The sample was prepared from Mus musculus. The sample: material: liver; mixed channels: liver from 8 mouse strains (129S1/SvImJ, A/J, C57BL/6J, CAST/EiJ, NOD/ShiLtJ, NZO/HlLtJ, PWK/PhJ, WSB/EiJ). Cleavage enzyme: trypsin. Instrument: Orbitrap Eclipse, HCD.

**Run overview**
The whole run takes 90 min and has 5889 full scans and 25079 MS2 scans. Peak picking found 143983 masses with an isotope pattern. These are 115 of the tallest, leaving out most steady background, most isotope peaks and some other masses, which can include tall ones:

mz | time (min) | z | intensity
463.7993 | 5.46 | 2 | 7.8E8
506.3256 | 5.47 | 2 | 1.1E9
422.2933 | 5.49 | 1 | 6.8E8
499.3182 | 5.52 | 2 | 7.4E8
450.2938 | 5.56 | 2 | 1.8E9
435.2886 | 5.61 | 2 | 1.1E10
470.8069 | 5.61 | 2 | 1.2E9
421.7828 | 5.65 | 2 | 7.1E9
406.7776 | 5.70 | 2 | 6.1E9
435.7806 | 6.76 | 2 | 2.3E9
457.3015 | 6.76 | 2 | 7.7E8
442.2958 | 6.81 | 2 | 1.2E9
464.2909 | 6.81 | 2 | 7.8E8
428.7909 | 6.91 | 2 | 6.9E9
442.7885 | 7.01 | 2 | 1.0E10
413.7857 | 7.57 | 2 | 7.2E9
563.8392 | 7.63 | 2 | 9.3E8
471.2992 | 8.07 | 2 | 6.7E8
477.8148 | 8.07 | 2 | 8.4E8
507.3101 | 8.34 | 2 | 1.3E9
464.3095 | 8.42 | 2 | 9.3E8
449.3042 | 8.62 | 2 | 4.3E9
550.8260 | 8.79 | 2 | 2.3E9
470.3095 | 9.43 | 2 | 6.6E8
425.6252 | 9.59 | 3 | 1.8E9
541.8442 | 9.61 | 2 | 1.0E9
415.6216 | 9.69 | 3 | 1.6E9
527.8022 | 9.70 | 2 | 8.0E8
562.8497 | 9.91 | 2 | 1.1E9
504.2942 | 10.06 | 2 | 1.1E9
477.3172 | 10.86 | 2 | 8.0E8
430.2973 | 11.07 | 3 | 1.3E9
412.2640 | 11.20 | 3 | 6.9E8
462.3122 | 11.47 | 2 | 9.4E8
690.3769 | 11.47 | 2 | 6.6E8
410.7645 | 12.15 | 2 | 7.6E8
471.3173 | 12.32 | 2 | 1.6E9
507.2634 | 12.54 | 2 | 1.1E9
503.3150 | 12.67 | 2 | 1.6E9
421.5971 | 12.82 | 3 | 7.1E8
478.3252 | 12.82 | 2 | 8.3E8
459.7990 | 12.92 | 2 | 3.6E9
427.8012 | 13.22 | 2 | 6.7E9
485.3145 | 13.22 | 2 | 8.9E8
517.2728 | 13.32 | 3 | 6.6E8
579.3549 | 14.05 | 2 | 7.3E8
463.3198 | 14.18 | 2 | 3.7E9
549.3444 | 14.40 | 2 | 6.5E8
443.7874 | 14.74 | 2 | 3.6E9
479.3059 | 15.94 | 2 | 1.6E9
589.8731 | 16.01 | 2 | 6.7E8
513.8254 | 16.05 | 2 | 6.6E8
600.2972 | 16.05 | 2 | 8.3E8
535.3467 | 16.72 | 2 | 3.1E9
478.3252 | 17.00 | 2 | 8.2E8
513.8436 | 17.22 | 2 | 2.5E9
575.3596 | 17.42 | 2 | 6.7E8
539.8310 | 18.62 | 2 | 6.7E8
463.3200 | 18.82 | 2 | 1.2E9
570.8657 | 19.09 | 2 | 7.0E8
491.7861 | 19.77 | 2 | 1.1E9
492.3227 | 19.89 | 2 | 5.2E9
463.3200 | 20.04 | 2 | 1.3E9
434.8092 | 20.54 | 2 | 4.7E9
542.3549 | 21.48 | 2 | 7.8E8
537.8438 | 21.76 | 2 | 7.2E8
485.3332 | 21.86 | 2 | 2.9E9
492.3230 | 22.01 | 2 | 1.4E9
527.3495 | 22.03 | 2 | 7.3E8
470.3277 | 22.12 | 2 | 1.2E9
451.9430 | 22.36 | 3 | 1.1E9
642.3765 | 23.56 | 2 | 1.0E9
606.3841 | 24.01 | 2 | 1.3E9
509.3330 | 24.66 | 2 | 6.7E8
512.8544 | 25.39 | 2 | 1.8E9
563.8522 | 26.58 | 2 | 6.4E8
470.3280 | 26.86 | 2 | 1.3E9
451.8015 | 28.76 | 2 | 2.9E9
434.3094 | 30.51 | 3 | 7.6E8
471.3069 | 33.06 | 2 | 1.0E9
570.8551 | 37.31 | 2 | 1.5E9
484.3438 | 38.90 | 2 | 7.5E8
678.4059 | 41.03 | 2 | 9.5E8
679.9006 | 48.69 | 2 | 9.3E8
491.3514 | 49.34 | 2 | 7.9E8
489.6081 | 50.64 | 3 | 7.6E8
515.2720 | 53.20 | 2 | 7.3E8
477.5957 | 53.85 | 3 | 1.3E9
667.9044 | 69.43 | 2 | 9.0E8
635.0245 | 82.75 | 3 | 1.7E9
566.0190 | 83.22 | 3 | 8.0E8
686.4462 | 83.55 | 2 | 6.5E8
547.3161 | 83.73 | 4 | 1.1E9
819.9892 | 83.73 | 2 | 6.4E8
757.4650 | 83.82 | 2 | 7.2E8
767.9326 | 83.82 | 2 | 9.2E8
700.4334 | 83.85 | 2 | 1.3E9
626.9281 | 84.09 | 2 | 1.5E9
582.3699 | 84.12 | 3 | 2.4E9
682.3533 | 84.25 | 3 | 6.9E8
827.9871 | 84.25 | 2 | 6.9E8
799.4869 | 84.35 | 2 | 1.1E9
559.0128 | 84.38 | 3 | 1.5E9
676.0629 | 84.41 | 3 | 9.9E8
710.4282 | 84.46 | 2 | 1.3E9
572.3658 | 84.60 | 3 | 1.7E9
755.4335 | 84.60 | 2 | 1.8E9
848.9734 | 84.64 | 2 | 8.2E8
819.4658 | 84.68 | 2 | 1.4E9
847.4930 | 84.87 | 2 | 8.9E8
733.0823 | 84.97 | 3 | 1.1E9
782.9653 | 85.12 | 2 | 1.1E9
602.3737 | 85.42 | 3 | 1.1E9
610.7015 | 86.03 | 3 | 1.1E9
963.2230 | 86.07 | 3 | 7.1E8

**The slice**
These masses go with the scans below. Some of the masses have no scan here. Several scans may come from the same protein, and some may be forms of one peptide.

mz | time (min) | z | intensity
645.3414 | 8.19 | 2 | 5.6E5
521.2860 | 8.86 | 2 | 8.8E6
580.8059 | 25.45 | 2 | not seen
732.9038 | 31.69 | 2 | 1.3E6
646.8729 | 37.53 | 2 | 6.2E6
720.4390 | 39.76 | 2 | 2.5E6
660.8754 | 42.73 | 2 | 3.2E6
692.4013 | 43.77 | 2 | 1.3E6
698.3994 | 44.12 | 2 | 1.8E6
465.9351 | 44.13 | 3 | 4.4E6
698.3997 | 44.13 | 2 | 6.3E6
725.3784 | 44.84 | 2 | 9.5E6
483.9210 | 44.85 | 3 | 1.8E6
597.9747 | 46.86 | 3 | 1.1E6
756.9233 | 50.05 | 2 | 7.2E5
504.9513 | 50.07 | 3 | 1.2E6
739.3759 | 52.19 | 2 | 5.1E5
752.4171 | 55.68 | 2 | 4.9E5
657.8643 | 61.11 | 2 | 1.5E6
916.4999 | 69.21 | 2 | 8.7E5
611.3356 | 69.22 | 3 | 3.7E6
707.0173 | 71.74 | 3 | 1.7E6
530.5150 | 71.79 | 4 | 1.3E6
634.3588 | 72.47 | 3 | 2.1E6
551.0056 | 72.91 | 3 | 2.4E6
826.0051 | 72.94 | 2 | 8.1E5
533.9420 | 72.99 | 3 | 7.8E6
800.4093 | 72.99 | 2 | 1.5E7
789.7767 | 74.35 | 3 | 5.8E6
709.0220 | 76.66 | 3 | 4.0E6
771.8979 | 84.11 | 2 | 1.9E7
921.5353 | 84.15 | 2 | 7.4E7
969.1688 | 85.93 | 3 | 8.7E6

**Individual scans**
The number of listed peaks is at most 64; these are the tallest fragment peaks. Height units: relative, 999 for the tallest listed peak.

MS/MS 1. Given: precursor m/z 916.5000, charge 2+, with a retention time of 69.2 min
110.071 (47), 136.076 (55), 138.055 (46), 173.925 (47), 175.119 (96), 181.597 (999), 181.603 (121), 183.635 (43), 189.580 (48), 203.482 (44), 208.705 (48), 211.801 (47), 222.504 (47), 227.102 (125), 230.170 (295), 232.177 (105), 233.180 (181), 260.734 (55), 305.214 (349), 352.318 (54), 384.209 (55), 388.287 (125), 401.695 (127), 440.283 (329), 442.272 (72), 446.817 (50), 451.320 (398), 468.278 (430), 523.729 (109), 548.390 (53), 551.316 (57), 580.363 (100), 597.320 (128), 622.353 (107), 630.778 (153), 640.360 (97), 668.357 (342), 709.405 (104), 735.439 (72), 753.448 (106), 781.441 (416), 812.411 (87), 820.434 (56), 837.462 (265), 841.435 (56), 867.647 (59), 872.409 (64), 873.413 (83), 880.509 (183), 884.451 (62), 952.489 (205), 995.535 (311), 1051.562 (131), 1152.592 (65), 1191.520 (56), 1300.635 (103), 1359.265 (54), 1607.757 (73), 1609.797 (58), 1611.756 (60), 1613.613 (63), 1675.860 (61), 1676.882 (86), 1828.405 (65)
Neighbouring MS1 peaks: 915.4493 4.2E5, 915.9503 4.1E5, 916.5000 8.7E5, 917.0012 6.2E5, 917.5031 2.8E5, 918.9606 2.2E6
Identified fragments: 451.32 -> y1 +K(tmtpro), 580.36 -> y2 +E, 709.41 -> y3 +E, 837.46 -> y4 +Q, 952.49 -> y5 +D, 1051.56 -> y6 +V, 468.28 -> b1 +(tmtpro)-Y, 597.32 -> b2 +T(fo), 668.36 -> b3 +A, 781.44 -> b4 +L, 880.51 -> b5 +V, 995.54 -> b6 +D, 820.43 -> y4-NH3, 440.28 -> a1, 640.36 -> a3, 753.45 -> a4, 136.08 -> imm Y, 305.21 -> cleaved tag
Best match: (tmtpro)-YT(fo)ALVDQEEK(tmtpro), probable
Protein: ATP synthase peripheral stalk subunit d, mitochondrial (Atp5pd, Q9DCX2)

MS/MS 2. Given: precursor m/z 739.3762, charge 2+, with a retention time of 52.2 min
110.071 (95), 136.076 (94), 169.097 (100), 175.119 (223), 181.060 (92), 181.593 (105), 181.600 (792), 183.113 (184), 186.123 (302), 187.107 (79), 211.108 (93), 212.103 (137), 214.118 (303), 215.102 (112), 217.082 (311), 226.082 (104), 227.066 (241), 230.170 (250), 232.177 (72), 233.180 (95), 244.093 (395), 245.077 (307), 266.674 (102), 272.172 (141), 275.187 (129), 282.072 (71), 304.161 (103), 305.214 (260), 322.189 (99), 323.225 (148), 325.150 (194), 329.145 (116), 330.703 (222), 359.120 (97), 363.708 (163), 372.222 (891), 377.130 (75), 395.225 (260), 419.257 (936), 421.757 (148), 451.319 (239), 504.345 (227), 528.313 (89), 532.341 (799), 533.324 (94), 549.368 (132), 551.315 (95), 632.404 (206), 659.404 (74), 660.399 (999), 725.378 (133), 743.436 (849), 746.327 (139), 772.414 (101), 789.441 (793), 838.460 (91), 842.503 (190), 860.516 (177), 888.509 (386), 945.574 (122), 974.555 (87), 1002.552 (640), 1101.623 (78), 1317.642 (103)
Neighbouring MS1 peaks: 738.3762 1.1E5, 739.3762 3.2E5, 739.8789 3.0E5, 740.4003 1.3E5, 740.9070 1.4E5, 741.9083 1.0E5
Identified fragments: 377.13 -> y3 +DEN, 419.26 -> b1 +(tmtpro)-N, 532.34 -> b2 +L, 660.40 -> b3 +Q, 789.44 -> b4 +T(fo), 888.51 -> b5 +V, 1002.55 -> b6 +N, 1101.62 -> b7 +V, 244.09 -> y2-H2O, 245.08 -> y2-NH3, 359.12 -> y3-H2O, 772.41 -> b4-NH3, 504.35 -> a2, 632.40 -> a3, 860.52 -> a5, 974.56 -> a6, 329.15 -> internal NVD, 305.21 -> cleaved tag
Best match: (tmtpro)-NLQT(fo)VNVDEN, probable
Protein: Large ribosomal subunit protein eL31 (Rpl31, P62900)

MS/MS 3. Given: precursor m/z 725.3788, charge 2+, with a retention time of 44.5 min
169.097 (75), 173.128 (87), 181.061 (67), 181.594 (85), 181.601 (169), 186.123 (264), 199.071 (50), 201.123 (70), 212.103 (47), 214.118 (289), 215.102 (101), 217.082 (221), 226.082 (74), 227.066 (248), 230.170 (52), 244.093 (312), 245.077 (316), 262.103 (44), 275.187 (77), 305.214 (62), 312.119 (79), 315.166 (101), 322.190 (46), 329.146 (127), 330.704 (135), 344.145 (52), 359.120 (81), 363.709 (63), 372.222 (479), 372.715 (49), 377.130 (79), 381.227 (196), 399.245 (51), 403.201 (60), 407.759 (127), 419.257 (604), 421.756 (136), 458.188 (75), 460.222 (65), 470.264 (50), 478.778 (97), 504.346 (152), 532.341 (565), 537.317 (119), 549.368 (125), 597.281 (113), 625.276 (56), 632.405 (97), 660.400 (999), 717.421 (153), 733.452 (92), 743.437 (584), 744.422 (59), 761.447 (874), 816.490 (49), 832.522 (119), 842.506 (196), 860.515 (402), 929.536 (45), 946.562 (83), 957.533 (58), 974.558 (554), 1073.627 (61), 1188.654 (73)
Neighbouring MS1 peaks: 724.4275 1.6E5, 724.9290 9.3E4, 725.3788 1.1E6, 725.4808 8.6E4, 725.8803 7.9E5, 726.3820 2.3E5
Compared with scan 2, this peptide measures about 27.99 Da lighter. The peaks in common include scan 2's b1, b2, b3 and y3. Shifted by that mass: scan 2's b4 to 761.45, b5 to 860.52, b6 to 974.56, b7 to 1073.63.
Identified fragments: 262.10 -> y2 +EN, 377.13 -> y3 +D, 419.26 -> b1 +(tmtpro)-N, 532.34 -> b2 +L, 660.40 -> b3 +Q, 761.45 -> b4 +T, 860.52 -> b5 +V, 974.56 -> b6 +N, 1073.63 -> b7 +V, 1188.65 -> b8 +D, 244.09 -> y2-H2O, 245.08 -> y2-NH3, 359.12 -> y3-H2O, 458.19 -> y4-H2O, 743.44 -> b4-H2O, 744.42 -> b4-NH3, 842.51 -> b5-H2O, 957.53 -> b6-NH3, 504.35 -> a2, 632.41 -> a3, 733.45 -> a4, 832.52 -> a5, 946.56 -> a6, 173.13 -> internal TV-CO, 186.12 -> internal VN-CO, 201.12 -> internal TV, 214.12 -> internal VN, 215.10 -> internal VD, 315.17 -> internal TVN, 329.15 -> internal NVD, 344.15 -> internal VDE, 305.21 -> cleaved tag
Best match: (tmtpro)-NLQTVNVDEN, secure
Protein: Large ribosomal subunit protein eL31 (Rpl31, P62900)

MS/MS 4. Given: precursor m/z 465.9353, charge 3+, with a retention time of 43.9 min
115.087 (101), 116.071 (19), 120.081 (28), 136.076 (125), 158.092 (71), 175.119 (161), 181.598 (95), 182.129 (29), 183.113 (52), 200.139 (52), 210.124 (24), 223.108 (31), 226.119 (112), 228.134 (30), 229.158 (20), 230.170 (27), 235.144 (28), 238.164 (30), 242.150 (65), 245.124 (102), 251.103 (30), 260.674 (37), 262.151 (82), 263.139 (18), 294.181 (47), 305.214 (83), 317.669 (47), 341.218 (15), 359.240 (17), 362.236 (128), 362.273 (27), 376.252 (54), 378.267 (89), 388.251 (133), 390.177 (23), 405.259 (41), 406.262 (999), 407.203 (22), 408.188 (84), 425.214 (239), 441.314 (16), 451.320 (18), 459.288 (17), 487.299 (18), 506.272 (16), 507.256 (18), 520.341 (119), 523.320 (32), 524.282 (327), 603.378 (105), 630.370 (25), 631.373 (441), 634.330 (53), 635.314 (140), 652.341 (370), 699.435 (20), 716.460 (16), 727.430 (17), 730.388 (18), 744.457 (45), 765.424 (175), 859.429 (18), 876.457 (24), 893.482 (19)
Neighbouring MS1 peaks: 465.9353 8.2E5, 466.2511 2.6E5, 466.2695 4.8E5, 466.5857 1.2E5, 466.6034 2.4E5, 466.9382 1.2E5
Identified fragments: 175.12 -> y1 +R, 262.15 -> y2 +S, 425.21 -> y3 +Y, 524.28 -> y4 +V, 652.34 -> y5 +Q, 765.42 -> y6 +I, 893.48 -> y7 +Q, 406.26 -> b1 +(tmtpro)-T, 631.37 -> b3 +PQ, 744.46 -> b4 +I, 158.09 -> y1-NH3, 245.12 -> y2-NH3, 407.20 -> y3-H2O, 408.19 -> y3-NH3, 506.27 -> y4-H2O, 507.26 -> y4-NH3, 634.33 -> y5-H2O, 635.31 -> y5-NH3, 317.67 -> y5-H2O 2+, 876.46 -> y7-NH3, 727.43 -> b4-NH3, 378.27 -> a1, 603.38 -> a3, 716.46 -> a4, 200.14 -> internal QV-CO, 223.11 -> internal YS-CO, 226.12 -> internal PQ, 228.13 -> internal QV, 235.14 -> internal VY-CO, 242.15 -> internal QI, 251.10 -> internal YS, 263.14 -> internal VY, 341.22 -> internal IQV, 136.08 -> imm Y, 305.21 -> cleaved tag
Best match: (tmtpro)-TPQIQVYSR, secure
Protein: Beta-2-microglobulin (B2m, P01887)

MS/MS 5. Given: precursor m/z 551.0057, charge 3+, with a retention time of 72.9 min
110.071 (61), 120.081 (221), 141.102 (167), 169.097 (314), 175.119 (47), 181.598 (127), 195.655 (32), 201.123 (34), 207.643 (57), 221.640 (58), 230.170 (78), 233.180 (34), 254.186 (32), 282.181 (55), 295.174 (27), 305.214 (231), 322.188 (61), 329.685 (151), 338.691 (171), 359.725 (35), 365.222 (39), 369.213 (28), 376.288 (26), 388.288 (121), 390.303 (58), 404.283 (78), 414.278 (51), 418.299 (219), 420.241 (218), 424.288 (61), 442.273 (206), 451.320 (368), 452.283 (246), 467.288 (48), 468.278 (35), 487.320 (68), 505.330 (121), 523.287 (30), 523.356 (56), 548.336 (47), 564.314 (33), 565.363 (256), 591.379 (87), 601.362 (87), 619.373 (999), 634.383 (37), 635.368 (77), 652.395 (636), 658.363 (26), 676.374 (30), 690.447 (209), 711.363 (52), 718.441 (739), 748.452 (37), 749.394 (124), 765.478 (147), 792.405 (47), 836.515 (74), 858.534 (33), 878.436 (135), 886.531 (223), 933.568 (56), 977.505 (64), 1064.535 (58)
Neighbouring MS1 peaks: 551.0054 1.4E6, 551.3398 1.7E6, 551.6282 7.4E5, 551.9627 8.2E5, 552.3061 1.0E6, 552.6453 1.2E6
Identified fragments: 451.32 -> y1 +K(tmtpro), 565.36 -> y2 +N, 652.40 -> y3 +S, 765.48 -> y4 +I, 836.52 -> y5 +A, 933.57 -> y6 +P, 467.29 -> y6 2+, 418.30 -> b1 +(tmtpro)-I, 505.33 -> b2 +S, 619.37 -> b3 +N, 718.44 -> b4 +V, 886.53 -> b6 +PA, 548.34 -> y2-NH3, 634.38 -> y3-H2O, 635.37 -> y3-NH3, 748.45 -> y4-NH3, 487.32 -> b2-H2O, 601.36 -> b3-H2O, 390.30 -> a1, 591.38 -> a3, 690.45 -> a4, 858.53 -> a6, 141.10 -> internal PA-CO, 169.10 -> internal PA, 201.12 -> internal IS, 282.18 -> internal PAI, 369.21 -> internal PAIS, 305.21 -> cleaved tag
Best match: (tmtpro)-ISNVPAISNK(tmtpro), secure
Protein: Prolargin (Prelp, Q9JK53)

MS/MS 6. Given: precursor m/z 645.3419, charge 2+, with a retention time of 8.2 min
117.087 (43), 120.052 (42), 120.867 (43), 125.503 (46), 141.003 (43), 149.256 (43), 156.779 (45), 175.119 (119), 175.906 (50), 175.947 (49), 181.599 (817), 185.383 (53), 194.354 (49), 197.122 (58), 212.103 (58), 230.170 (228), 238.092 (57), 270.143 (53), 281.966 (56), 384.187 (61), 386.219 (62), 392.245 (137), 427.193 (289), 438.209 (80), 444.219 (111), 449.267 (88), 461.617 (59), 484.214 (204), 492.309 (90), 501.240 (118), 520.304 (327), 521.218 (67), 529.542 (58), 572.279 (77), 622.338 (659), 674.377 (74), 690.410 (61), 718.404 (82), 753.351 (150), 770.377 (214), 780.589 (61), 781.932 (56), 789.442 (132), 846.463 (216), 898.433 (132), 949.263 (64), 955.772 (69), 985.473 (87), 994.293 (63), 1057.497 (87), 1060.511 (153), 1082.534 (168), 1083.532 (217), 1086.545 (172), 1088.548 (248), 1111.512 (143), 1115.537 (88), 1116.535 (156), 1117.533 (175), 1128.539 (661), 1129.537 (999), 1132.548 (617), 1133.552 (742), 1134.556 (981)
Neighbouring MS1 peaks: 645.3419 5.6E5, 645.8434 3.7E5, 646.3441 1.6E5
Identified fragments: 175.12 -> y1 +R, 444.22 -> y4 +PGS(fo), 501.24 -> y5 +G, 572.28 -> y6 +A, 770.38 -> y8 +PT, 898.43 -> y10 +GA, 392.25 -> b1 +(tmtpro)-S, 449.27 -> b2 +G, 520.30 -> b3 +A, 718.40 -> b5 +PT, 789.44 -> b6 +A, 846.46 -> b7 +G, 427.19 -> y4-NH3, 484.21 -> y5-NH3, 753.35 -> y8-NH3, 492.31 -> a3, 690.41 -> a5, 212.10 -> internal GPG, 270.14 -> internal APT
Best match: (tmtpro)-SGAPTAGPGS(fo)R, probable
Protein: T-complex protein 1 subunit delta (Cct4, P80315)

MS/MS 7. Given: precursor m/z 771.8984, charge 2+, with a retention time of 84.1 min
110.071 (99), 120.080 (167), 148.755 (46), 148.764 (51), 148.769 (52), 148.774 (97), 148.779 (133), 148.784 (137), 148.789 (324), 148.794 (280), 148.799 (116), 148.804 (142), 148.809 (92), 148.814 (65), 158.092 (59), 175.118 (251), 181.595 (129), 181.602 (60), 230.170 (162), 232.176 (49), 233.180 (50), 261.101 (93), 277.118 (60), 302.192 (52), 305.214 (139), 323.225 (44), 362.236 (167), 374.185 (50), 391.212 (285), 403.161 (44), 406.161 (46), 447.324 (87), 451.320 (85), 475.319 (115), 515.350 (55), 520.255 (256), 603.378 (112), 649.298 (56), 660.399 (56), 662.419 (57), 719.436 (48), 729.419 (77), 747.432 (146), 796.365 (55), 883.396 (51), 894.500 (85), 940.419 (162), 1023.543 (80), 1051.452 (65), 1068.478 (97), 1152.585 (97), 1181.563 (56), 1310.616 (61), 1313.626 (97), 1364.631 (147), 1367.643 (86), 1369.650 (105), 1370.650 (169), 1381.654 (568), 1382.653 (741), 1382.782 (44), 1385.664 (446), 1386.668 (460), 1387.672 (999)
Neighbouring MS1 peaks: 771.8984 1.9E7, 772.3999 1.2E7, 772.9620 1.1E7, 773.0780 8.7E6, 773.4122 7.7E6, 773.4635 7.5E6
Identified fragments: 175.12 -> y1 +R, 391.21 -> y3 +LC, 520.26 -> y4 +E, 649.30 -> y5 +E, 796.37 -> y6 +F, 883.40 -> y7 +S, 940.42 -> y8 +G, 1068.48 -> y9 +Q, 1181.56 -> y10 +L, 362.24 -> b1 +(tmtpro)-G, 475.32 -> b2 +L, 603.38 -> b3 +Q, 660.40 -> b4 +G, 747.43 -> b5 +S, 894.50 -> b6 +F, 1023.54 -> b7 +E, 1152.59 -> b8 +E, 158.09 -> y1-NH3, 261.10 -> y2-NH3, 374.19 -> y3-NH3, 1051.45 -> y9-NH3, 729.42 -> b5-H2O, 447.32 -> a2, 719.44 -> a5, 406.16 -> internal FEE, 120.08 -> imm F, 305.21 -> cleaved tag
Best match: (tmtpro)-GLQGSFEELCR, secure
Protein: Long-chain-fatty-acid--CoA ligase 1 (Acsl1, P41216)

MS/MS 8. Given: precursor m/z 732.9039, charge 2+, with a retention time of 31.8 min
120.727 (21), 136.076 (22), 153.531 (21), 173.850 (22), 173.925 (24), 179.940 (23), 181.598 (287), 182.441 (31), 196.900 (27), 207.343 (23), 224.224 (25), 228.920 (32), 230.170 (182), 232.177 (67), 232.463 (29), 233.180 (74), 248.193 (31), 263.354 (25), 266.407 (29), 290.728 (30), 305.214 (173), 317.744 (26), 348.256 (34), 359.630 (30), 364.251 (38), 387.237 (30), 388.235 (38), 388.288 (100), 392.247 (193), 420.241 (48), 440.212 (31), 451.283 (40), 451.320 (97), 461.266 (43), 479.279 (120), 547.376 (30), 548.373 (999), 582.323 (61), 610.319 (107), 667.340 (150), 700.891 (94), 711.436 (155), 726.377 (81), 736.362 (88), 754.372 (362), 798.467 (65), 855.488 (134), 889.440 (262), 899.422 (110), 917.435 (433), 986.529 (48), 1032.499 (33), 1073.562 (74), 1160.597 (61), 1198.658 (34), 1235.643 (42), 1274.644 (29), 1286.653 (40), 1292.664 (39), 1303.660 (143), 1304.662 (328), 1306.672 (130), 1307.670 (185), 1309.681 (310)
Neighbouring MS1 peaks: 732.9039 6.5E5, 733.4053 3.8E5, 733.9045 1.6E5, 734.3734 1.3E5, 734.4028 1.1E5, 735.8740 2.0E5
Identified fragments: 451.32 -> y1 +K(tmtpro), 548.37 -> y2 +P, 711.44 -> y3 +Y, 798.47 -> y4 +S, 855.49 -> y5 +G, 986.53 -> y6 +M, 1073.56 -> y7 +S, 392.25 -> b1 +(tmtpro)-S, 479.28 -> b2 +S, 610.32 -> b3 +M, 667.34 -> b4 +G, 754.37 -> b5 +S, 917.44 -> b6 +Y, 461.27 -> b2-H2O, 736.36 -> b5-H2O, 899.42 -> b6-H2O, 364.25 -> a1, 451.28 -> a2, 582.32 -> a3, 726.38 -> a5, 889.44 -> a6, 136.08 -> imm Y, 305.21 -> cleaved tag
Best match: (tmtpro)-SSMGSYPK(tmtpro), secure
Protein: Transcription factor A, mitochondrial (Tfam, P40630)

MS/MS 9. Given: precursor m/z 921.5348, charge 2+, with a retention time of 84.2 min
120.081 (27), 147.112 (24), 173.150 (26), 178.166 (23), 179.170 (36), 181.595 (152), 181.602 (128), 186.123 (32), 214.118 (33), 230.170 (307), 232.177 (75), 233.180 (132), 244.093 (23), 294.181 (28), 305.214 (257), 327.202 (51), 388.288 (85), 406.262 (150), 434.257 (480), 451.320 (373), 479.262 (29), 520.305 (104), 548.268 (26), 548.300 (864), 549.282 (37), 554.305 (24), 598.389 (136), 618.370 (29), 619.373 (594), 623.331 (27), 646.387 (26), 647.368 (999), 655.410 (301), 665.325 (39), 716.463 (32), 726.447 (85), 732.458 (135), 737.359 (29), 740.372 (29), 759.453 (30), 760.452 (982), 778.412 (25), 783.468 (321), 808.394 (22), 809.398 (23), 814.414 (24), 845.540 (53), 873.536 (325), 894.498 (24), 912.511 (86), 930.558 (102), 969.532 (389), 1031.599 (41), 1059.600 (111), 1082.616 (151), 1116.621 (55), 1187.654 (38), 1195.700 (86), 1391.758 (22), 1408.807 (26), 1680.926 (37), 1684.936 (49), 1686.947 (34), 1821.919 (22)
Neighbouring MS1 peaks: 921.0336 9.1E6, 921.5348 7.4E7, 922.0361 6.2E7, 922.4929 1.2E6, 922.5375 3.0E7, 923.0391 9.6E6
Identified fragments: 451.32 -> y1 +K(tmtpro), 598.39 -> y2 +F, 655.41 -> y3 +G, 726.45 -> y4 +A, 783.47 -> y5 +G, 912.51 -> y6 +E, 969.53 -> y7 +G, 1082.62 -> y8 +I, 1195.70 -> y9 +L, 1408.81 -> y11 +NV, 434.26 -> b1 +(tmtpro)-E, 548.30 -> b2 +N, 647.37 -> b3 +V, 760.45 -> b4 +L, 873.54 -> b5 +I, 930.56 -> b6 +G, 1059.60 -> b7 +E, 1116.62 -> b8 +G, 1187.65 -> b9 +A, 1391.76 -> b11 +GF, 894.50 -> y6-H2O, 406.26 -> a1, 520.31 -> a2, 619.37 -> a3, 732.46 -> a4, 845.54 -> a5, 1031.60 -> a7, 186.12 -> internal NV-CO, 214.12 -> internal NV, 244.09 -> internal GEG, 327.20 -> internal NVL, 120.08 -> imm F, 305.21 -> cleaved tag
Best match: (tmtpro)-ENVLIGEGAGFK(tmtpro), secure
Protein: Medium-chain specific acyl-CoA dehydrogenase, mitochondrial (Acadm, P45952)

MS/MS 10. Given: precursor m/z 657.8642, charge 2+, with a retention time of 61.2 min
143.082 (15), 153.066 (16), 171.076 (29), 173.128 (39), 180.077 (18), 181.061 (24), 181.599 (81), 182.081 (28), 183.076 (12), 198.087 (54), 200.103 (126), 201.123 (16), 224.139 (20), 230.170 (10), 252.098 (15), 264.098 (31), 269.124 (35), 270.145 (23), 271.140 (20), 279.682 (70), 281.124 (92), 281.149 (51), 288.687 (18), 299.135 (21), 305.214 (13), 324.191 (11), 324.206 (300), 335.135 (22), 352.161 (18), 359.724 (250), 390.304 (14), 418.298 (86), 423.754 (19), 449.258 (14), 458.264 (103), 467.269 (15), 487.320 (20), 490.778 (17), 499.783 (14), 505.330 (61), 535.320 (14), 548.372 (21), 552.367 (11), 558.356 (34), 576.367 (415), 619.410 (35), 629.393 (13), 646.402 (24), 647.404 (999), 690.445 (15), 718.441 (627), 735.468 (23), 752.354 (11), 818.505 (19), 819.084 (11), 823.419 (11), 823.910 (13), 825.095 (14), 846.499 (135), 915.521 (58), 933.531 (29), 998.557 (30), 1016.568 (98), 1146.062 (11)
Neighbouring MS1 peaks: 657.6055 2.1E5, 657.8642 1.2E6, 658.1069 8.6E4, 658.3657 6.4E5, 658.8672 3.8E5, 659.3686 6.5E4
Identified fragments: 182.08 -> y1 +Y, 281.15 -> y2 +V, 418.30 -> b1 +(tmtpro)-L, 505.33 -> b2 +S, 576.37 -> b3 +A, 647.40 -> b4 +A, 718.44 -> b5 +A, 846.50 -> b6 +Q, 933.53 -> b7 +S, 487.32 -> b2-H2O, 558.36 -> b3-H2O, 629.39 -> b4-H2O, 915.52 -> b7-H2O, 1016.57 -> b8-H2O, 390.30 -> a1, 548.37 -> a3, 619.41 -> a4, 690.45 -> a5, 818.51 -> a6, 143.08 -> internal AA, 173.13 -> internal TV-CO, 200.10 -> internal AQ, 201.12 -> internal TV, 271.14 -> internal AAQ, 305.21 -> cleaved tag
Best match: (tmtpro)-LSAAAQSTVY, secure
Protein: Glutathione peroxidase 1 (Gpx1, P11352)

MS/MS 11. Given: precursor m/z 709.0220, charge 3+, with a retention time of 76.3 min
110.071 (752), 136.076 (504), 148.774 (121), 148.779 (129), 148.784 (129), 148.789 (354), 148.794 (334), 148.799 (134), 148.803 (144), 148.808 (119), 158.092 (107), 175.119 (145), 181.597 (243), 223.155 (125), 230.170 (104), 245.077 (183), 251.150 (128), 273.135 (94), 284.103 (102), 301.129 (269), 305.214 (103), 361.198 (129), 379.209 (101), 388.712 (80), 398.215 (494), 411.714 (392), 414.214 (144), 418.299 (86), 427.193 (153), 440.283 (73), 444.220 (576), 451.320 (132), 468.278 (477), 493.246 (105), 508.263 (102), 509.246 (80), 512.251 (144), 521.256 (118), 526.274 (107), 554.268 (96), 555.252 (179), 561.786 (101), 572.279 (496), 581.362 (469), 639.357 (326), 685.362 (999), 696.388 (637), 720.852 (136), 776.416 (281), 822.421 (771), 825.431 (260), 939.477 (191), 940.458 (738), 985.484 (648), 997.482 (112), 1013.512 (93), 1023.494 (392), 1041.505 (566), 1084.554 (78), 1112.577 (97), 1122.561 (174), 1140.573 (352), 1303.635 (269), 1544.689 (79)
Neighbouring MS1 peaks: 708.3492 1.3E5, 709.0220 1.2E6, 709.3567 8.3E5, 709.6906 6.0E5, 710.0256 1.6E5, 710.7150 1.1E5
Identified fragments: 175.12 -> y1 +R, 444.22 -> y4 +PS(fo)G, 572.28 -> y5 +Q, 685.36 -> y6 +L, 822.42 -> y7 +H, 411.71 -> y7 2+, 985.48 -> y8 +Y, 493.25 -> y8 2+, 1084.55 -> y9 +V, 1544.69 -> y13, 468.28 -> b1 +(tmtpro)-Y, 581.36 -> b2 +L, 696.39 -> b3 +D, 825.43 -> b4 +E, 940.46 -> b5 +D, 1041.51 -> b6 +T, 1140.57 -> b7 +V, 1303.64 -> b8 +Y, 720.85 -> b9 2+ +H, 158.09 -> y1-NH3, 427.19 -> y4-NH3, 554.27 -> y5-H2O, 555.25 -> y5-NH3, 1023.49 -> b6-H2O, 1122.56 -> b7-H2O, 440.28 -> a1, 1013.51 -> a6, 1112.58 -> a7, 223.16 -> internal HL-CO, 245.08 -> internal DE, 251.15 -> internal HL, 273.14 -> internal YH-CO, 301.13 -> internal YH, 379.21 -> internal HLQ, 414.21 -> internal YHL, 110.07 -> imm H, 136.08 -> imm Y, 305.21 -> cleaved tag
Best match: (tmtpro)-YLDEDTVYHLQPS(fo)GR, probable
Protein: S-adenosylmethionine synthase isoform type-1 (Mat1a, Q91X83)

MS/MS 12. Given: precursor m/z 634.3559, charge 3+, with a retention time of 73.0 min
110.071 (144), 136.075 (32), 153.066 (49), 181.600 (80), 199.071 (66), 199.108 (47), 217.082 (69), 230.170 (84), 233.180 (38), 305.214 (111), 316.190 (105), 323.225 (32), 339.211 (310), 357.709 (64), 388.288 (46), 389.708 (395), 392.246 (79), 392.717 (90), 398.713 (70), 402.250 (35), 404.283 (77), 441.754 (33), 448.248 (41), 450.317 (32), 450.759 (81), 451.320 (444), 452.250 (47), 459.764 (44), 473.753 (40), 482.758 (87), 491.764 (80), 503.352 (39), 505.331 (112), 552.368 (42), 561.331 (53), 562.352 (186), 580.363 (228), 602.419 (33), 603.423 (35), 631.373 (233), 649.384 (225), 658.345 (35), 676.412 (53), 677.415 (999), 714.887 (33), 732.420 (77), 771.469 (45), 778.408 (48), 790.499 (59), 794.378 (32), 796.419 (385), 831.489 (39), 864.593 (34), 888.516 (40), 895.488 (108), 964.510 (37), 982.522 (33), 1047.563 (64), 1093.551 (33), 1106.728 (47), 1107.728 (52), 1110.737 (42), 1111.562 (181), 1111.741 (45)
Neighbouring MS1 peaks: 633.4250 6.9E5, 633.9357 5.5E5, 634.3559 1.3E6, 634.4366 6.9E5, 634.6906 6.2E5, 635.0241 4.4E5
Identified fragments: 451.32 -> y1 +K(tmtpro), 580.36 -> y2 +E, 677.42 -> y3 +P, 339.21 -> y3 2+, 790.50 -> y4 +I, 392.25 -> b1 +(tmtpro)-S, 505.33 -> b2 +L, 562.35 -> b3 +G, 649.38 -> b4 +S, 796.42 -> b5 +M(ox), 895.49 -> b6 +V, 982.52 -> b7 +S, 1111.56 -> b8 +E, 631.37 -> b4-H2O, 732.42 -> b5-CH4SO, 778.41 -> b5-H2O, 831.49 -> b6-CH4SO, 964.51 -> b7-H2O, 1047.56 -> b8-CH4SO, 1093.55 -> b8-H2O, 199.07 -> internal SE-H2O, 217.08 -> internal SE, 305.21 -> cleaved tag
Best match: (tmtpro)-SLGSM(ox)VSEIPEK(tmtpro), secure
Protein: UDP-glucuronosyltransferase 1A9 (Ugt1a9, Q62452) (or a close relative)

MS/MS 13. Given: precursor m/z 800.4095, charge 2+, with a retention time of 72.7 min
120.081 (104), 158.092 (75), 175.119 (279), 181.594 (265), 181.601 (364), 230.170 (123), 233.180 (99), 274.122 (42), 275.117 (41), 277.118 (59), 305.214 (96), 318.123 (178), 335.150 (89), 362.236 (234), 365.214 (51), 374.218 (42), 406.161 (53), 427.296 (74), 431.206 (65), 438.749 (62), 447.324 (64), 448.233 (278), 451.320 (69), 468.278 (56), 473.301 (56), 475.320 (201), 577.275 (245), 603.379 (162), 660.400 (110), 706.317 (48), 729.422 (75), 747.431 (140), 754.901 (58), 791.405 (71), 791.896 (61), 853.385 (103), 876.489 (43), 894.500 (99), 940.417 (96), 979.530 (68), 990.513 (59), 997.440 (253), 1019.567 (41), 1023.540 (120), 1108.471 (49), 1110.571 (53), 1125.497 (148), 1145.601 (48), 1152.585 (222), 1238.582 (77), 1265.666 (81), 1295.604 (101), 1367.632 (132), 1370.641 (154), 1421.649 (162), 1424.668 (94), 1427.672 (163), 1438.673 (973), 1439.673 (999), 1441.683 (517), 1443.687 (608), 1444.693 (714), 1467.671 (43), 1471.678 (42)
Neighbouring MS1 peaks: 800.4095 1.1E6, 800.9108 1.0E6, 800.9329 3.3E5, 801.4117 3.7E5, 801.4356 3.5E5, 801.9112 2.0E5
Relative to scan 7, the neutral mass is about 57.02 Da heavier. Shared peaks include that scan's b2, b3, b4, b5, b6, b7, b8 and y1. Moved by the same mass: scan 7's y3 to 448.23, y4 to 577.28, y5 to 706.32, y6 to 853.39, y7 to 940.42.
Identified fragments: 175.12 -> y1 +R, 335.15 -> y2 +C(cam), 448.23 -> y3 +L, 577.28 -> y4 +E, 706.32 -> y5 +E, 853.39 -> y6 +F, 940.42 -> y7 +S, 997.44 -> y8 +G, 1125.50 -> y9 +Q, 1238.58 -> y10 +L, 362.24 -> b1 +(tmtpro)-G, 475.32 -> b2 +L, 603.38 -> b3 +Q, 660.40 -> b4 +G, 747.43 -> b5 +S, 894.50 -> b6 +F, 1023.54 -> b7 +E, 1152.59 -> b8 +E, 1265.67 -> b9 +L, 158.09 -> y1-NH3, 318.12 -> y2-NH3, 431.21 -> y3-NH3, 1108.47 -> y9-NH3, 729.42 -> b5-H2O, 876.49 -> b6-H2O, 447.32 -> a2, 791.41 -> precursor-H2O 2+, 791.90 -> precursor-NH3 2+, 406.16 -> internal FEE, 120.08 -> imm F, 305.21 -> cleaved tag
Best match: (tmtpro)-GLQGSFEELC(cam)R, secure
Protein: Long-chain-fatty-acid--CoA ligase 1 (Acsl1, P41216)

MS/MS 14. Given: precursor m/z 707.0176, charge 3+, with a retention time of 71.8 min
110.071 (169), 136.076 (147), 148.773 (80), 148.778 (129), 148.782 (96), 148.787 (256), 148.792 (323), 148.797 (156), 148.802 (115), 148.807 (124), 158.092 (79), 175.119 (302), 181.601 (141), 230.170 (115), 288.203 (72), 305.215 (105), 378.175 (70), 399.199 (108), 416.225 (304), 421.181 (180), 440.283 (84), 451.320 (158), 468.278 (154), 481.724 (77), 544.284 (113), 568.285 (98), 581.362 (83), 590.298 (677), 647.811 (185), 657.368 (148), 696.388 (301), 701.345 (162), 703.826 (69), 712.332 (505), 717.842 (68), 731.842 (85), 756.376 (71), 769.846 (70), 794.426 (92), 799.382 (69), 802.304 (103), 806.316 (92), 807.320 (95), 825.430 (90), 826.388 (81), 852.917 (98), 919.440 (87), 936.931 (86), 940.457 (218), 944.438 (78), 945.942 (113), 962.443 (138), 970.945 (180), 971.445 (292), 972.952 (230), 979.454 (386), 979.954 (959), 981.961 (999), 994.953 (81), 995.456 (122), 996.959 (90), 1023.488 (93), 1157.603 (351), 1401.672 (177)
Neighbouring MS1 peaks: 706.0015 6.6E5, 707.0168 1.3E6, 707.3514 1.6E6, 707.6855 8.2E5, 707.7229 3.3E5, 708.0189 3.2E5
Against scan 11, this peptide measures about 6.01 Da lighter. The peaks in common include that scan's b1, b2, b3, b4 and y1.
Identified fragments: 175.12 -> y1 +R, 416.23 -> y4 +PSG, 544.28 -> y5 +Q, 657.37 -> y6 +L, 794.43 -> y7 +H, 1157.60 -> y10 +TVY, 647.81 -> y11 2+ +D(na), 712.33 -> y12 2+ +E, 769.85 -> y13 2+ +D, 826.39 -> y14 2+ +L, 468.28 -> b1 +(tmtpro)-Y, 581.36 -> b2 +L, 696.39 -> b3 +D, 825.43 -> b4 +E, 962.44 -> b5 +D(na), 731.84 -> b9 2+, 158.09 -> y1-NH3, 399.20 -> y4-NH3, 940.46 -> y8-NH3, 703.83 -> y12-NH3 2+, 440.28 -> a1, 701.35 -> precursor-NH3 3+, 110.07 -> imm H, 136.08 -> imm Y, 305.22 -> cleaved tag
Best match: (tmtpro)-YLDEDTVYHLQPSGR and a sodium ion in place of a proton (+21.982 Da), position not fixed by the fragments, probable
Protein: S-adenosylmethionine synthase isoform type-1 (Mat1a, Q91X83)

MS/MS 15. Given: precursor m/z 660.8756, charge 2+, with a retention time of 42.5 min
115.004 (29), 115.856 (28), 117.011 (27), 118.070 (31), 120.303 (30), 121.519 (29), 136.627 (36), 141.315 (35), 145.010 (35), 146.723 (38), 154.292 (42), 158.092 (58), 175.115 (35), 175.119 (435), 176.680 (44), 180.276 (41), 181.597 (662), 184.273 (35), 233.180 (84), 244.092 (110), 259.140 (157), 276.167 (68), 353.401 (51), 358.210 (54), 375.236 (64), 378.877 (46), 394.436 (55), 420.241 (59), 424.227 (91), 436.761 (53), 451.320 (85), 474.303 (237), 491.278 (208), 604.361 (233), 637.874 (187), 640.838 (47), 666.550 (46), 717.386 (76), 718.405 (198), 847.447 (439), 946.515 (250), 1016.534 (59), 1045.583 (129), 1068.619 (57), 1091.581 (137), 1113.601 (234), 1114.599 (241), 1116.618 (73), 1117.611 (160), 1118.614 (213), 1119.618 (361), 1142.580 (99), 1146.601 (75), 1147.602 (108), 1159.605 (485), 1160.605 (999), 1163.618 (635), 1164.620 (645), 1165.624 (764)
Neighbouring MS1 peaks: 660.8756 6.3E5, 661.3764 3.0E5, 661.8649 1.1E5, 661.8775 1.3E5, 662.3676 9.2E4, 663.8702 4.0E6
Identified fragments: 175.12 -> y1 +R, 276.17 -> y2 +T, 375.24 -> y3 +V, 474.30 -> y4 +V, 717.39 -> y6 +NE, 420.24 -> b1 +(tmtpro)-S(fo), 491.28 -> b2 +A, 604.36 -> b3 +I, 718.41 -> b4 +N, 847.45 -> b5 +E, 946.52 -> b6 +V, 1045.58 -> b7 +V, 158.09 -> y1-NH3, 259.14 -> y2-NH3, 358.21 -> y3-NH3
Best match: (tmtpro)-S(fo)AINEVVTR, probable
Protein: Large ribosomal subunit protein eL31 (Rpl31, P62900)

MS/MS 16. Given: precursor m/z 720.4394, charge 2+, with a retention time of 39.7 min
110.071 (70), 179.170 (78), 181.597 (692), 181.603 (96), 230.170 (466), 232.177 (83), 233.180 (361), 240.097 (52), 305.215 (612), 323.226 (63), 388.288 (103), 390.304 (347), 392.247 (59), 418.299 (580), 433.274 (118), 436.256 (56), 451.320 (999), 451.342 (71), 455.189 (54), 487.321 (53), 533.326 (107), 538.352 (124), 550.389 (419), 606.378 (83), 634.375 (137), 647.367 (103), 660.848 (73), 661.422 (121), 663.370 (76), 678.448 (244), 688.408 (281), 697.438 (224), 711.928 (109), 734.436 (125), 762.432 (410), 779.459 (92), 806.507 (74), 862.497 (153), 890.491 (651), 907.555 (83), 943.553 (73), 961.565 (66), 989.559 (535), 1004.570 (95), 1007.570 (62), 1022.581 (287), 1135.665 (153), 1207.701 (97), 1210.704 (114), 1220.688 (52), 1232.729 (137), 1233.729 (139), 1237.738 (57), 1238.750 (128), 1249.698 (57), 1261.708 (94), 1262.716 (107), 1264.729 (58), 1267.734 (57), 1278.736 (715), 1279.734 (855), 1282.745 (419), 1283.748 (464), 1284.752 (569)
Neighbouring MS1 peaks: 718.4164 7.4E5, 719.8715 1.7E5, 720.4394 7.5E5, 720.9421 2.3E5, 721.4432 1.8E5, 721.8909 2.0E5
Identified fragments: 451.32 -> y1 +K(tmtpro), 550.39 -> y2 +V, 678.45 -> y3 +Q, 806.51 -> y4 +Q, 907.56 -> y5 +T, 1022.58 -> y6 +S(fo), 418.30 -> b1 +(tmtpro)-I, 533.33 -> b2 +S(fo), 634.38 -> b3 +T, 762.43 -> b4 +Q, 890.49 -> b5 +Q, 989.56 -> b6 +V, 661.42 -> y3-NH3, 1004.57 -> y6-H2O, 390.30 -> a1, 606.38 -> a3, 734.44 -> a4, 862.50 -> a5, 961.57 -> a6, 711.93 -> precursor-NH3 2+, 305.22 -> cleaved tag
Best match: (tmtpro)-IS(fo)TQQVK(tmtpro), favoured; (tmtpro)-LSEQQVK(tmtpro), outside chance
Protein: Glutathione S-transferase kappa 1 (Gstk1, Q9DCM2), if the peptide is right

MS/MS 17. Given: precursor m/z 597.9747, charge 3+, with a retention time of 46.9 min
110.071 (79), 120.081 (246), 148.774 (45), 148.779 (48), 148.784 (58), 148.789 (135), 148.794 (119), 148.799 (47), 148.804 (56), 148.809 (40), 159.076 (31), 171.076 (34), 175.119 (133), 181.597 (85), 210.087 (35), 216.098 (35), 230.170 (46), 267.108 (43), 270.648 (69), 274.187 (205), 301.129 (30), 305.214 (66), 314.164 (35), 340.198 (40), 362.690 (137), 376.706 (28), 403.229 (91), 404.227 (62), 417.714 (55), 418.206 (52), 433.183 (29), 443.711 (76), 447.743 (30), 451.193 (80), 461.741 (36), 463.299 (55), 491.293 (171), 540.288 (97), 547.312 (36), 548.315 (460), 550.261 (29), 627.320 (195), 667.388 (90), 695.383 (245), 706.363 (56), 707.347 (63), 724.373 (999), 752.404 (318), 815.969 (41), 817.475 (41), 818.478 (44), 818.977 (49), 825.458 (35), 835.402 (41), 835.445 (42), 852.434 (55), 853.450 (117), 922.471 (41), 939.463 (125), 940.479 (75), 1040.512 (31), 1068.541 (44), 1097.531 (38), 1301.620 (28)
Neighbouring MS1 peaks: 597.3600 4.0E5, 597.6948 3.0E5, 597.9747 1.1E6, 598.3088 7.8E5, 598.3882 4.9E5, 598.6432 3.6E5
Identified fragments: 175.12 -> y1 +R, 274.19 -> y2 +V, 403.23 -> y3 +E, 540.29 -> y4 +H, 270.65 -> y4 2+, 627.32 -> y5 +S, 314.16 -> y5 2+, 724.37 -> y6 +P, 362.69 -> y6 2+, 852.43 -> y7 +Q, 939.46 -> y8 +S, 1040.51 -> y9 +T, 1097.53 -> y10 +G, 1301.62 -> y12 +GF, 491.29 -> b1 +(tmtpro)-W, 548.32 -> b2 +G, 695.38 -> b3 +F, 752.40 -> b4 +G, 853.45 -> b5 +T, 940.48 -> b6 +S, 1068.54 -> b7 +Q, 706.36 -> y6-H2O, 707.35 -> y6-NH3, 835.40 -> y7-NH3, 417.71 -> y7-H2O 2+, 418.21 -> y7-NH3 2+, 835.45 -> b5-H2O, 922.47 -> b6-H2O, 463.30 -> a1, 667.39 -> a3, 825.46 -> a5, 159.08 -> internal GT, 216.10 -> internal SQ, 267.11 -> internal HE, 451.19 -> internal PSHE, 550.26 -> internal PSHEV, 110.07 -> imm H, 120.08 -> imm F, 305.21 -> cleaved tag
Best match: (tmtpro)-WGFGTSQPSHEVR, secure
Protein: 7-alpha-hydroxycholest-4-en-3-one 12-alpha-hydroxylase (Cyp8b1, O88962)

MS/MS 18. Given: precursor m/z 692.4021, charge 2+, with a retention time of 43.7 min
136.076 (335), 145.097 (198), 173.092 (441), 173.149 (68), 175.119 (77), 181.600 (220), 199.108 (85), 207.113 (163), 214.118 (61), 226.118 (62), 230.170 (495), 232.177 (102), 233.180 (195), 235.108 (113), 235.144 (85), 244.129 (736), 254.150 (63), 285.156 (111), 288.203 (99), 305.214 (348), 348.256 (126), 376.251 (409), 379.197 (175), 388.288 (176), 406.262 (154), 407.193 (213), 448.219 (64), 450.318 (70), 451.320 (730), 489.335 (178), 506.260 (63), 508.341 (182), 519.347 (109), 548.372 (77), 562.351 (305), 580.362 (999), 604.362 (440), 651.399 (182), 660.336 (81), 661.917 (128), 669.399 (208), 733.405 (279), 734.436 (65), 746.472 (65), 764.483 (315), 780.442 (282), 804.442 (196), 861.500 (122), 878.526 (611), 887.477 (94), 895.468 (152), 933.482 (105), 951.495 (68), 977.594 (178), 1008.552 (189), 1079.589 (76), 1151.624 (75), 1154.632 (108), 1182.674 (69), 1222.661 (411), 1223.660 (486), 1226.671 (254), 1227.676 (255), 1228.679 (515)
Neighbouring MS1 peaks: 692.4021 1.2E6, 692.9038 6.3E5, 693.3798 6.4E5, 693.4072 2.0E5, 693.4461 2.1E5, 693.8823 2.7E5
Identified fragments: 451.32 -> y1 +K(tmtpro), 580.36 -> y2 +T(fo), 651.40 -> y3 +A, 780.44 -> y4 +E, 895.47 -> y5 +D, 1008.55 -> y6 +L, 376.25 -> b1 +(tmtpro)-A, 489.34 -> b2 +L, 604.36 -> b3 +D, 733.41 -> b4 +E, 804.44 -> b5 +A, 933.48 -> b6 +T(fo), 562.35 -> y2-H2O, 348.26 -> a1, 305.21 -> cleaved tag
Best match: (tmtpro)-ALDEAT(fo)K(tmtpro), probable
Protein: Medium-chain specific acyl-CoA dehydrogenase, mitochondrial (Acadm, P45952)

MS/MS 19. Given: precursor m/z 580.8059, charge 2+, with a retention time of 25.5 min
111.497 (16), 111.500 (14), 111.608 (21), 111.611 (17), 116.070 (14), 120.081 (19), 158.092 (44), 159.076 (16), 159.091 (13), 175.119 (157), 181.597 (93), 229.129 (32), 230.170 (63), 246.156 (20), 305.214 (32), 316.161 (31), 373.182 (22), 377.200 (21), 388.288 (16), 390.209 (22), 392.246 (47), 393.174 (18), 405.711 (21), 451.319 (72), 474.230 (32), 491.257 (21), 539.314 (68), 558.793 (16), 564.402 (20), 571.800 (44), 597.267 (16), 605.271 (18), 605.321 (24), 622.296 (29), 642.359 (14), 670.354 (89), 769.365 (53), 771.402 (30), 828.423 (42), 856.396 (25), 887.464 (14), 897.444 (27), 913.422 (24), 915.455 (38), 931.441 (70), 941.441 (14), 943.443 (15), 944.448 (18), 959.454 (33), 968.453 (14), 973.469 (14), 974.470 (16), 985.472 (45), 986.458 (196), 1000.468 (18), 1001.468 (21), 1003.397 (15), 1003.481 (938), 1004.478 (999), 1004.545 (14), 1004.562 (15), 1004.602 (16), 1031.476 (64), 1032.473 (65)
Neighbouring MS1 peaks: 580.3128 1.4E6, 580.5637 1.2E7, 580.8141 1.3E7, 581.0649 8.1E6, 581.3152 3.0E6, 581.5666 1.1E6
Identified fragments: 175.12 -> y1 +R, 246.16 -> y2 +A, 390.21 -> y4 +GS, 491.26 -> y5 +T, 622.30 -> y6 +M, 769.37 -> y7 +F, 392.25 -> b1 +(tmtpro)-S, 539.31 -> b2 +F, 670.35 -> b3 +M, 771.40 -> b4 +T, 828.42 -> b5 +G, 915.46 -> b6 +S, 158.09 -> y1-NH3, 229.13 -> y2-NH3, 316.16 -> y3-NH3, 373.18 -> y4-NH3, 474.23 -> y5-NH3, 605.27 -> y6-NH3, 897.44 -> b6-H2O, 642.36 -> a3, 887.46 -> a6, 571.80 -> precursor-H2O 2+, 120.08 -> imm F, 305.21 -> cleaved tag
Best match: (tmtpro)-SFMTGSAR, secure
Protein: a variant or close relative of UDP-glucuronosyltransferase 1A9 (Ugt1a9, Q62452)

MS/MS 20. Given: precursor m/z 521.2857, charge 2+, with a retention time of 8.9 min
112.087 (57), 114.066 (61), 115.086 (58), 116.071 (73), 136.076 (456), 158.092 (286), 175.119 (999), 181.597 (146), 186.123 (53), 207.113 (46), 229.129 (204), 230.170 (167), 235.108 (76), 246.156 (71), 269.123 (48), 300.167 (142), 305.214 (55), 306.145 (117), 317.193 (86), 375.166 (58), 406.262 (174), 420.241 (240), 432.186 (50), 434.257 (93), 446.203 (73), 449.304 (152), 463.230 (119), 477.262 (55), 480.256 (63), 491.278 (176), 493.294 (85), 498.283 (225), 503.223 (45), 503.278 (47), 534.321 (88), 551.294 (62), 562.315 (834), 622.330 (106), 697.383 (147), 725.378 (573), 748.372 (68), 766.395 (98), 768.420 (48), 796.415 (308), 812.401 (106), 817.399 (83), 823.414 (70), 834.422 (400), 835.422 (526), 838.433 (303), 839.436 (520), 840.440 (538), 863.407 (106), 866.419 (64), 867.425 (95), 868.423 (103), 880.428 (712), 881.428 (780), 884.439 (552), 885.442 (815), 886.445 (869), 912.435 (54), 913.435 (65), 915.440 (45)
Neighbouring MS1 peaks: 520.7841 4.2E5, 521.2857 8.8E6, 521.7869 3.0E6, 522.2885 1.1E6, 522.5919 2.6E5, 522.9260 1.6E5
Identified fragments: 175.12 -> y1 +R, 246.16 -> y2 +A, 317.19 -> y3 +A, 480.26 -> y4 +Y, 551.29 -> y5 +A, 622.33 -> y6 +A, 420.24 -> b1 +(tmtpro)-S(fo), 491.28 -> b2 +A, 562.32 -> b3 +A, 725.38 -> b4 +Y, 796.42 -> b5 +A, 158.09 -> y1-NH3, 229.13 -> y2-NH3, 300.17 -> y3-NH3, 463.23 -> y4-NH3, 534.32 -> a3, 697.38 -> a4, 768.42 -> a5, 306.15 -> internal AAY, 112.09 -> imm R-NH3, 136.08 -> imm Y, 305.21 -> cleaved tag
Best match: (tmtpro)-S(fo)AAYAAR, probable
Protein: S-adenosylmethionine synthase isoform type-1 (Mat1a, Q91X83) (or a close relative)

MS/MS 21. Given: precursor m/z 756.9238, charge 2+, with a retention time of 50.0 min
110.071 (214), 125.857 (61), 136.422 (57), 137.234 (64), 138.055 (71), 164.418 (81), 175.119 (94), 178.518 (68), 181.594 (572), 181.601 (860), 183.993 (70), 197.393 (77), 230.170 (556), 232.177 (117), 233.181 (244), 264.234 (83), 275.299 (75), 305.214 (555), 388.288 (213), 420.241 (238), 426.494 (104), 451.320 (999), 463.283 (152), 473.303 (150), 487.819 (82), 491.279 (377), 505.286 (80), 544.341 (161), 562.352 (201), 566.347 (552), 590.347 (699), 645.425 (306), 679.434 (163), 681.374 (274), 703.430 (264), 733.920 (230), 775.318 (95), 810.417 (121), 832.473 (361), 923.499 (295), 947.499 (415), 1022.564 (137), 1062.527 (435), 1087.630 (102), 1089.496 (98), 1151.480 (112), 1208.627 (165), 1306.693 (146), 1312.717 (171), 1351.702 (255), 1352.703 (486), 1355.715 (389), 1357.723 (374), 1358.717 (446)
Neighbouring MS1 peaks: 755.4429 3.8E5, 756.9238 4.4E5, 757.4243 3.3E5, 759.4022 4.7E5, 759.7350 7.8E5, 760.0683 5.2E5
Identified fragments: 451.32 -> y1 +K(tmtpro), 566.35 -> y2 +D, 681.37 -> y3 +D, 810.42 -> y4 +E, 923.50 -> y5 +L, 1022.56 -> y6 +V, 420.24 -> b1 +(tmtpro)-S(fo), 491.28 -> b2 +A, 590.35 -> b3 +V, 703.43 -> b4 +L, 832.47 -> b5 +E, 947.50 -> b6 +D, 1062.53 -> b7 +D, 463.28 -> a2, 562.35 -> a3, 305.21 -> cleaved tag
Best match: (tmtpro)-S(fo)AVLEDDK(tmtpro), probable
Protein: Long-chain-fatty-acid--CoA ligase 1 (Acsl1, P41216)

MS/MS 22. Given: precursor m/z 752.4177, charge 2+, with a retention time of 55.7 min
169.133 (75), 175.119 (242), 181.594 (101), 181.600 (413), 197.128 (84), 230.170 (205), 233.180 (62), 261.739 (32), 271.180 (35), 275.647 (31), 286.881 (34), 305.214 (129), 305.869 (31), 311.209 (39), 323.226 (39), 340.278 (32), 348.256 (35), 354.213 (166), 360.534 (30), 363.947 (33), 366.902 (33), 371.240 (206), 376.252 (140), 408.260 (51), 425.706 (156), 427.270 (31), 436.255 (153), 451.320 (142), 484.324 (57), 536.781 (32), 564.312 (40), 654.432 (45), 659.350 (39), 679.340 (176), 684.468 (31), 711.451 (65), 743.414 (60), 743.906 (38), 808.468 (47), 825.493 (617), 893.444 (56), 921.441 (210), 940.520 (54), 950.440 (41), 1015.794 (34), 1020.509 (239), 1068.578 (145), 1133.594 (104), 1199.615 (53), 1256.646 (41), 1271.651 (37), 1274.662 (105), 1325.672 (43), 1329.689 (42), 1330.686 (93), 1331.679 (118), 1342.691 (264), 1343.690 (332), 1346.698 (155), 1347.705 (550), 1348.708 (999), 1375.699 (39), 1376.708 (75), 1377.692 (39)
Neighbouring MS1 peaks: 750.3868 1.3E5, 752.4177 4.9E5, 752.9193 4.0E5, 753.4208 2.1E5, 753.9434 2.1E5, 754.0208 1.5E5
Identified fragments: 175.12 -> y1 +R, 371.24 -> y3 +PV, 484.32 -> y4 +I, 654.43 -> y6 +AV, 711.45 -> y7 +G, 825.49 -> y8 +N, 940.52 -> y9 +D, 1068.58 -> y10 +Q, 436.26 -> b1 +(tmtpro)-M, 564.31 -> b2 +Q, 679.34 -> b3 +D, 921.44 -> b6 +NGA, 1020.51 -> b7 +V, 1133.59 -> b8 +I, 354.21 -> y3-NH3, 808.47 -> y8-NH3, 408.26 -> a1, 893.44 -> a6, 743.41 -> precursor-H2O 2+, 743.91 -> precursor-NH3 2+, 305.21 -> cleaved tag
Best match: (tmtpro)-MQDNGAVIPVR, secure
Protein: S-adenosylmethionine synthase isoform type-1 (Mat1a, Q91X83)

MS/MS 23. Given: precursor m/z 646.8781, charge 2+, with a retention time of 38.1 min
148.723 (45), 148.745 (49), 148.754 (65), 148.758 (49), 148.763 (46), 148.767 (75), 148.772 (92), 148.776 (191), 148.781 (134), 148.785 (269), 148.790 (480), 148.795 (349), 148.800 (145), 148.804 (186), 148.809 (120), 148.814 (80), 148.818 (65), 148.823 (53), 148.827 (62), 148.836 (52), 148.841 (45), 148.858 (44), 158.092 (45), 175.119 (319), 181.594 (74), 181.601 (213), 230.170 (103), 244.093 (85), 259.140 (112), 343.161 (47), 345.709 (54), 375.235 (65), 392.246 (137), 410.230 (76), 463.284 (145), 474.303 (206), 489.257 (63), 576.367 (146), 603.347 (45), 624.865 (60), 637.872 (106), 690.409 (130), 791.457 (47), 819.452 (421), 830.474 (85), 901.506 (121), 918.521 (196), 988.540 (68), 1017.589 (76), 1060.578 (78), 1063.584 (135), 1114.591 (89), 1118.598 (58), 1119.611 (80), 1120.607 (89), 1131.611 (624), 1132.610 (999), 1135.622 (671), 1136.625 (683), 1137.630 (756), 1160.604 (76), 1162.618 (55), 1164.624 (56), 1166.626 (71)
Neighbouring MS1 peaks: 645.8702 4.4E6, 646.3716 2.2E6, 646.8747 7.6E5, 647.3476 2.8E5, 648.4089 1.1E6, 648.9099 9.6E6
Against scan 15, the neutral mass is about 27.99 Da lighter. The peaks in common include scan 15's y1, y3 and y4. Shifted by that mass: scan 15's b1 to 392.25, b2 to 463.28, b3 to 576.37, b4 to 690.41, b5 to 819.45.
Identified fragments: 175.12 -> y1 +R, 375.24 -> y3 +VT, 474.30 -> y4 +V, 603.35 -> y5 +E, 830.47 -> y7 +IN, 901.51 -> y8 +A, 392.25 -> b1 +(tmtpro)-S, 463.28 -> b2 +A, 576.37 -> b3 +I, 690.41 -> b4 +N, 819.45 -> b5 +E, 918.52 -> b6 +V, 1017.59 -> b7 +V, 158.09 -> y1-NH3, 259.14 -> y2-NH3, 791.46 -> a5, 637.87 -> precursor-H2O 2+, 343.16 -> internal NEV
Best match: (tmtpro)-SAINEVVTR, secure
Protein: Large ribosomal subunit protein eL31 (Rpl31, P62900)

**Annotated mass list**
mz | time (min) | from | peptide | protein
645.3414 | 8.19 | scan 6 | (tmtpro)-SGAPTAGPGS(fo)R | Cct4
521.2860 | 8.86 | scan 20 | (tmtpro)-S(fo)AAYAAR | Mat1a (or a close relative)
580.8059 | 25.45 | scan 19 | (tmtpro)-SFMTGSAR | a variant or close relative of Ugt1a9
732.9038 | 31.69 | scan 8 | (tmtpro)-SSMGSYPK(tmtpro) | Tfam
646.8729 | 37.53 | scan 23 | (tmtpro)-SAINEVVTR | Rpl31
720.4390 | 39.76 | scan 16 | (tmtpro)-IS(fo)TQQVK(tmtpro) (uncertain) | Gstk1, if the peptide is right
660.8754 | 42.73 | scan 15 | (tmtpro)-S(fo)AINEVVTR | Rpl31
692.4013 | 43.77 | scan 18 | (tmtpro)-ALDEAT(fo)K(tmtpro) | Acadm
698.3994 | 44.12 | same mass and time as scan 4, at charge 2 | (tmtpro)-TPQIQVYSR | B2m
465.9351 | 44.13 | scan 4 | (tmtpro)-TPQIQVYSR | B2m
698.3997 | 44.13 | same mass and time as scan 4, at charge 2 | (tmtpro)-TPQIQVYSR | B2m
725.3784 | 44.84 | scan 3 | (tmtpro)-NLQTVNVDEN | Rpl31
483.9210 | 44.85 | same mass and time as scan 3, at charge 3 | (tmtpro)-NLQTVNVDEN | Rpl31
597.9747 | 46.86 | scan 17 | (tmtpro)-WGFGTSQPSHEVR | Cyp8b1
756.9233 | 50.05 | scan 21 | (tmtpro)-S(fo)AVLEDDK(tmtpro) | Acsl1
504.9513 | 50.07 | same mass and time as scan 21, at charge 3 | (tmtpro)-S(fo)AVLEDDK(tmtpro) | Acsl1
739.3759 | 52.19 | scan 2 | (tmtpro)-NLQT(fo)VNVDEN | Rpl31
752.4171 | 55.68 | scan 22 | (tmtpro)-MQDNGAVIPVR | Mat1a
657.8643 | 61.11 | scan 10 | (tmtpro)-LSAAAQSTVY | Gpx1
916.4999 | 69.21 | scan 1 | (tmtpro)-YT(fo)ALVDQEEK(tmtpro) | Atp5pd
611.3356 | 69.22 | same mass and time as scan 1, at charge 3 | (tmtpro)-YT(fo)ALVDQEEK(tmtpro) | Atp5pd
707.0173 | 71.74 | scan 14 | (tmtpro)-YLDEDTVYHLQPSGR with a sodium ion in place of a proton (+21.982 Da) (unlocalised) | Mat1a
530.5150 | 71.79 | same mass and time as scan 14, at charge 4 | (tmtpro)-YLDEDTVYHLQPSGR, carrying a sodium ion in place of a proton (+21.982 Da) at an undetermined site | Mat1a
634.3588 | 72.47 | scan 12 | (tmtpro)-SLGSM(ox)VSEIPEK(tmtpro) | Ugt1a9 (or a close relative)
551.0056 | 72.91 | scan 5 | (tmtpro)-ISNVPAISNK(tmtpro) | Prelp
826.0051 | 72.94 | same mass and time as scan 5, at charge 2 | (tmtpro)-ISNVPAISNK(tmtpro) | Prelp
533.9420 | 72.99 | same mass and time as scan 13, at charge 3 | (tmtpro)-GLQGSFEELC(cam)R | Acsl1
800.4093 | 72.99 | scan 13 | (tmtpro)-GLQGSFEELC(cam)R | Acsl1
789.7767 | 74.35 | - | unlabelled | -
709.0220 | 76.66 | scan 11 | (tmtpro)-YLDEDTVYHLQPS(fo)GR | Mat1a
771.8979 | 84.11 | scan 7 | (tmtpro)-GLQGSFEELCR | Acsl1
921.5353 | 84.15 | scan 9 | (tmtpro)-ENVLIGEGAGFK(tmtpro) | Acadm
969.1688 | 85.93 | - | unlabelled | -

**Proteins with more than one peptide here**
- Scans 2, 3, 15 and 23: 2 peptides of Large ribosomal subunit protein eL31 (Rpl31, P62900). These scans cover residues 15-23 and 116-125 of its 125 residues.
- Scans 7, 13 and 21: 2 peptides of Long-chain-fatty-acid--CoA ligase 1 (Acsl1, P41216). These scans cover residues 74-81 and 617-627 of its 699 residues.
- Scans 9 and 18: 2 peptides of Medium-chain specific acyl-CoA dehydrogenase, mitochondrial (Acadm, P45952). These scans cover residues 260-271 and 295-301 of its 421 residues.
- Scans 11, 14, 20 and 22: 3 peptides of S-adenosylmethionine synthase isoform type-1 (Mat1a, Q91X83). These scans cover residues 190-200, 236-250 and 294-300 of its 396 residues. 1 of the peptides could also come from a close relative.
- Scans 12 and 19: 2 peptides of UDP-glucuronosyltransferase 1A9 (Ugt1a9, Q62452) or of its close relatives.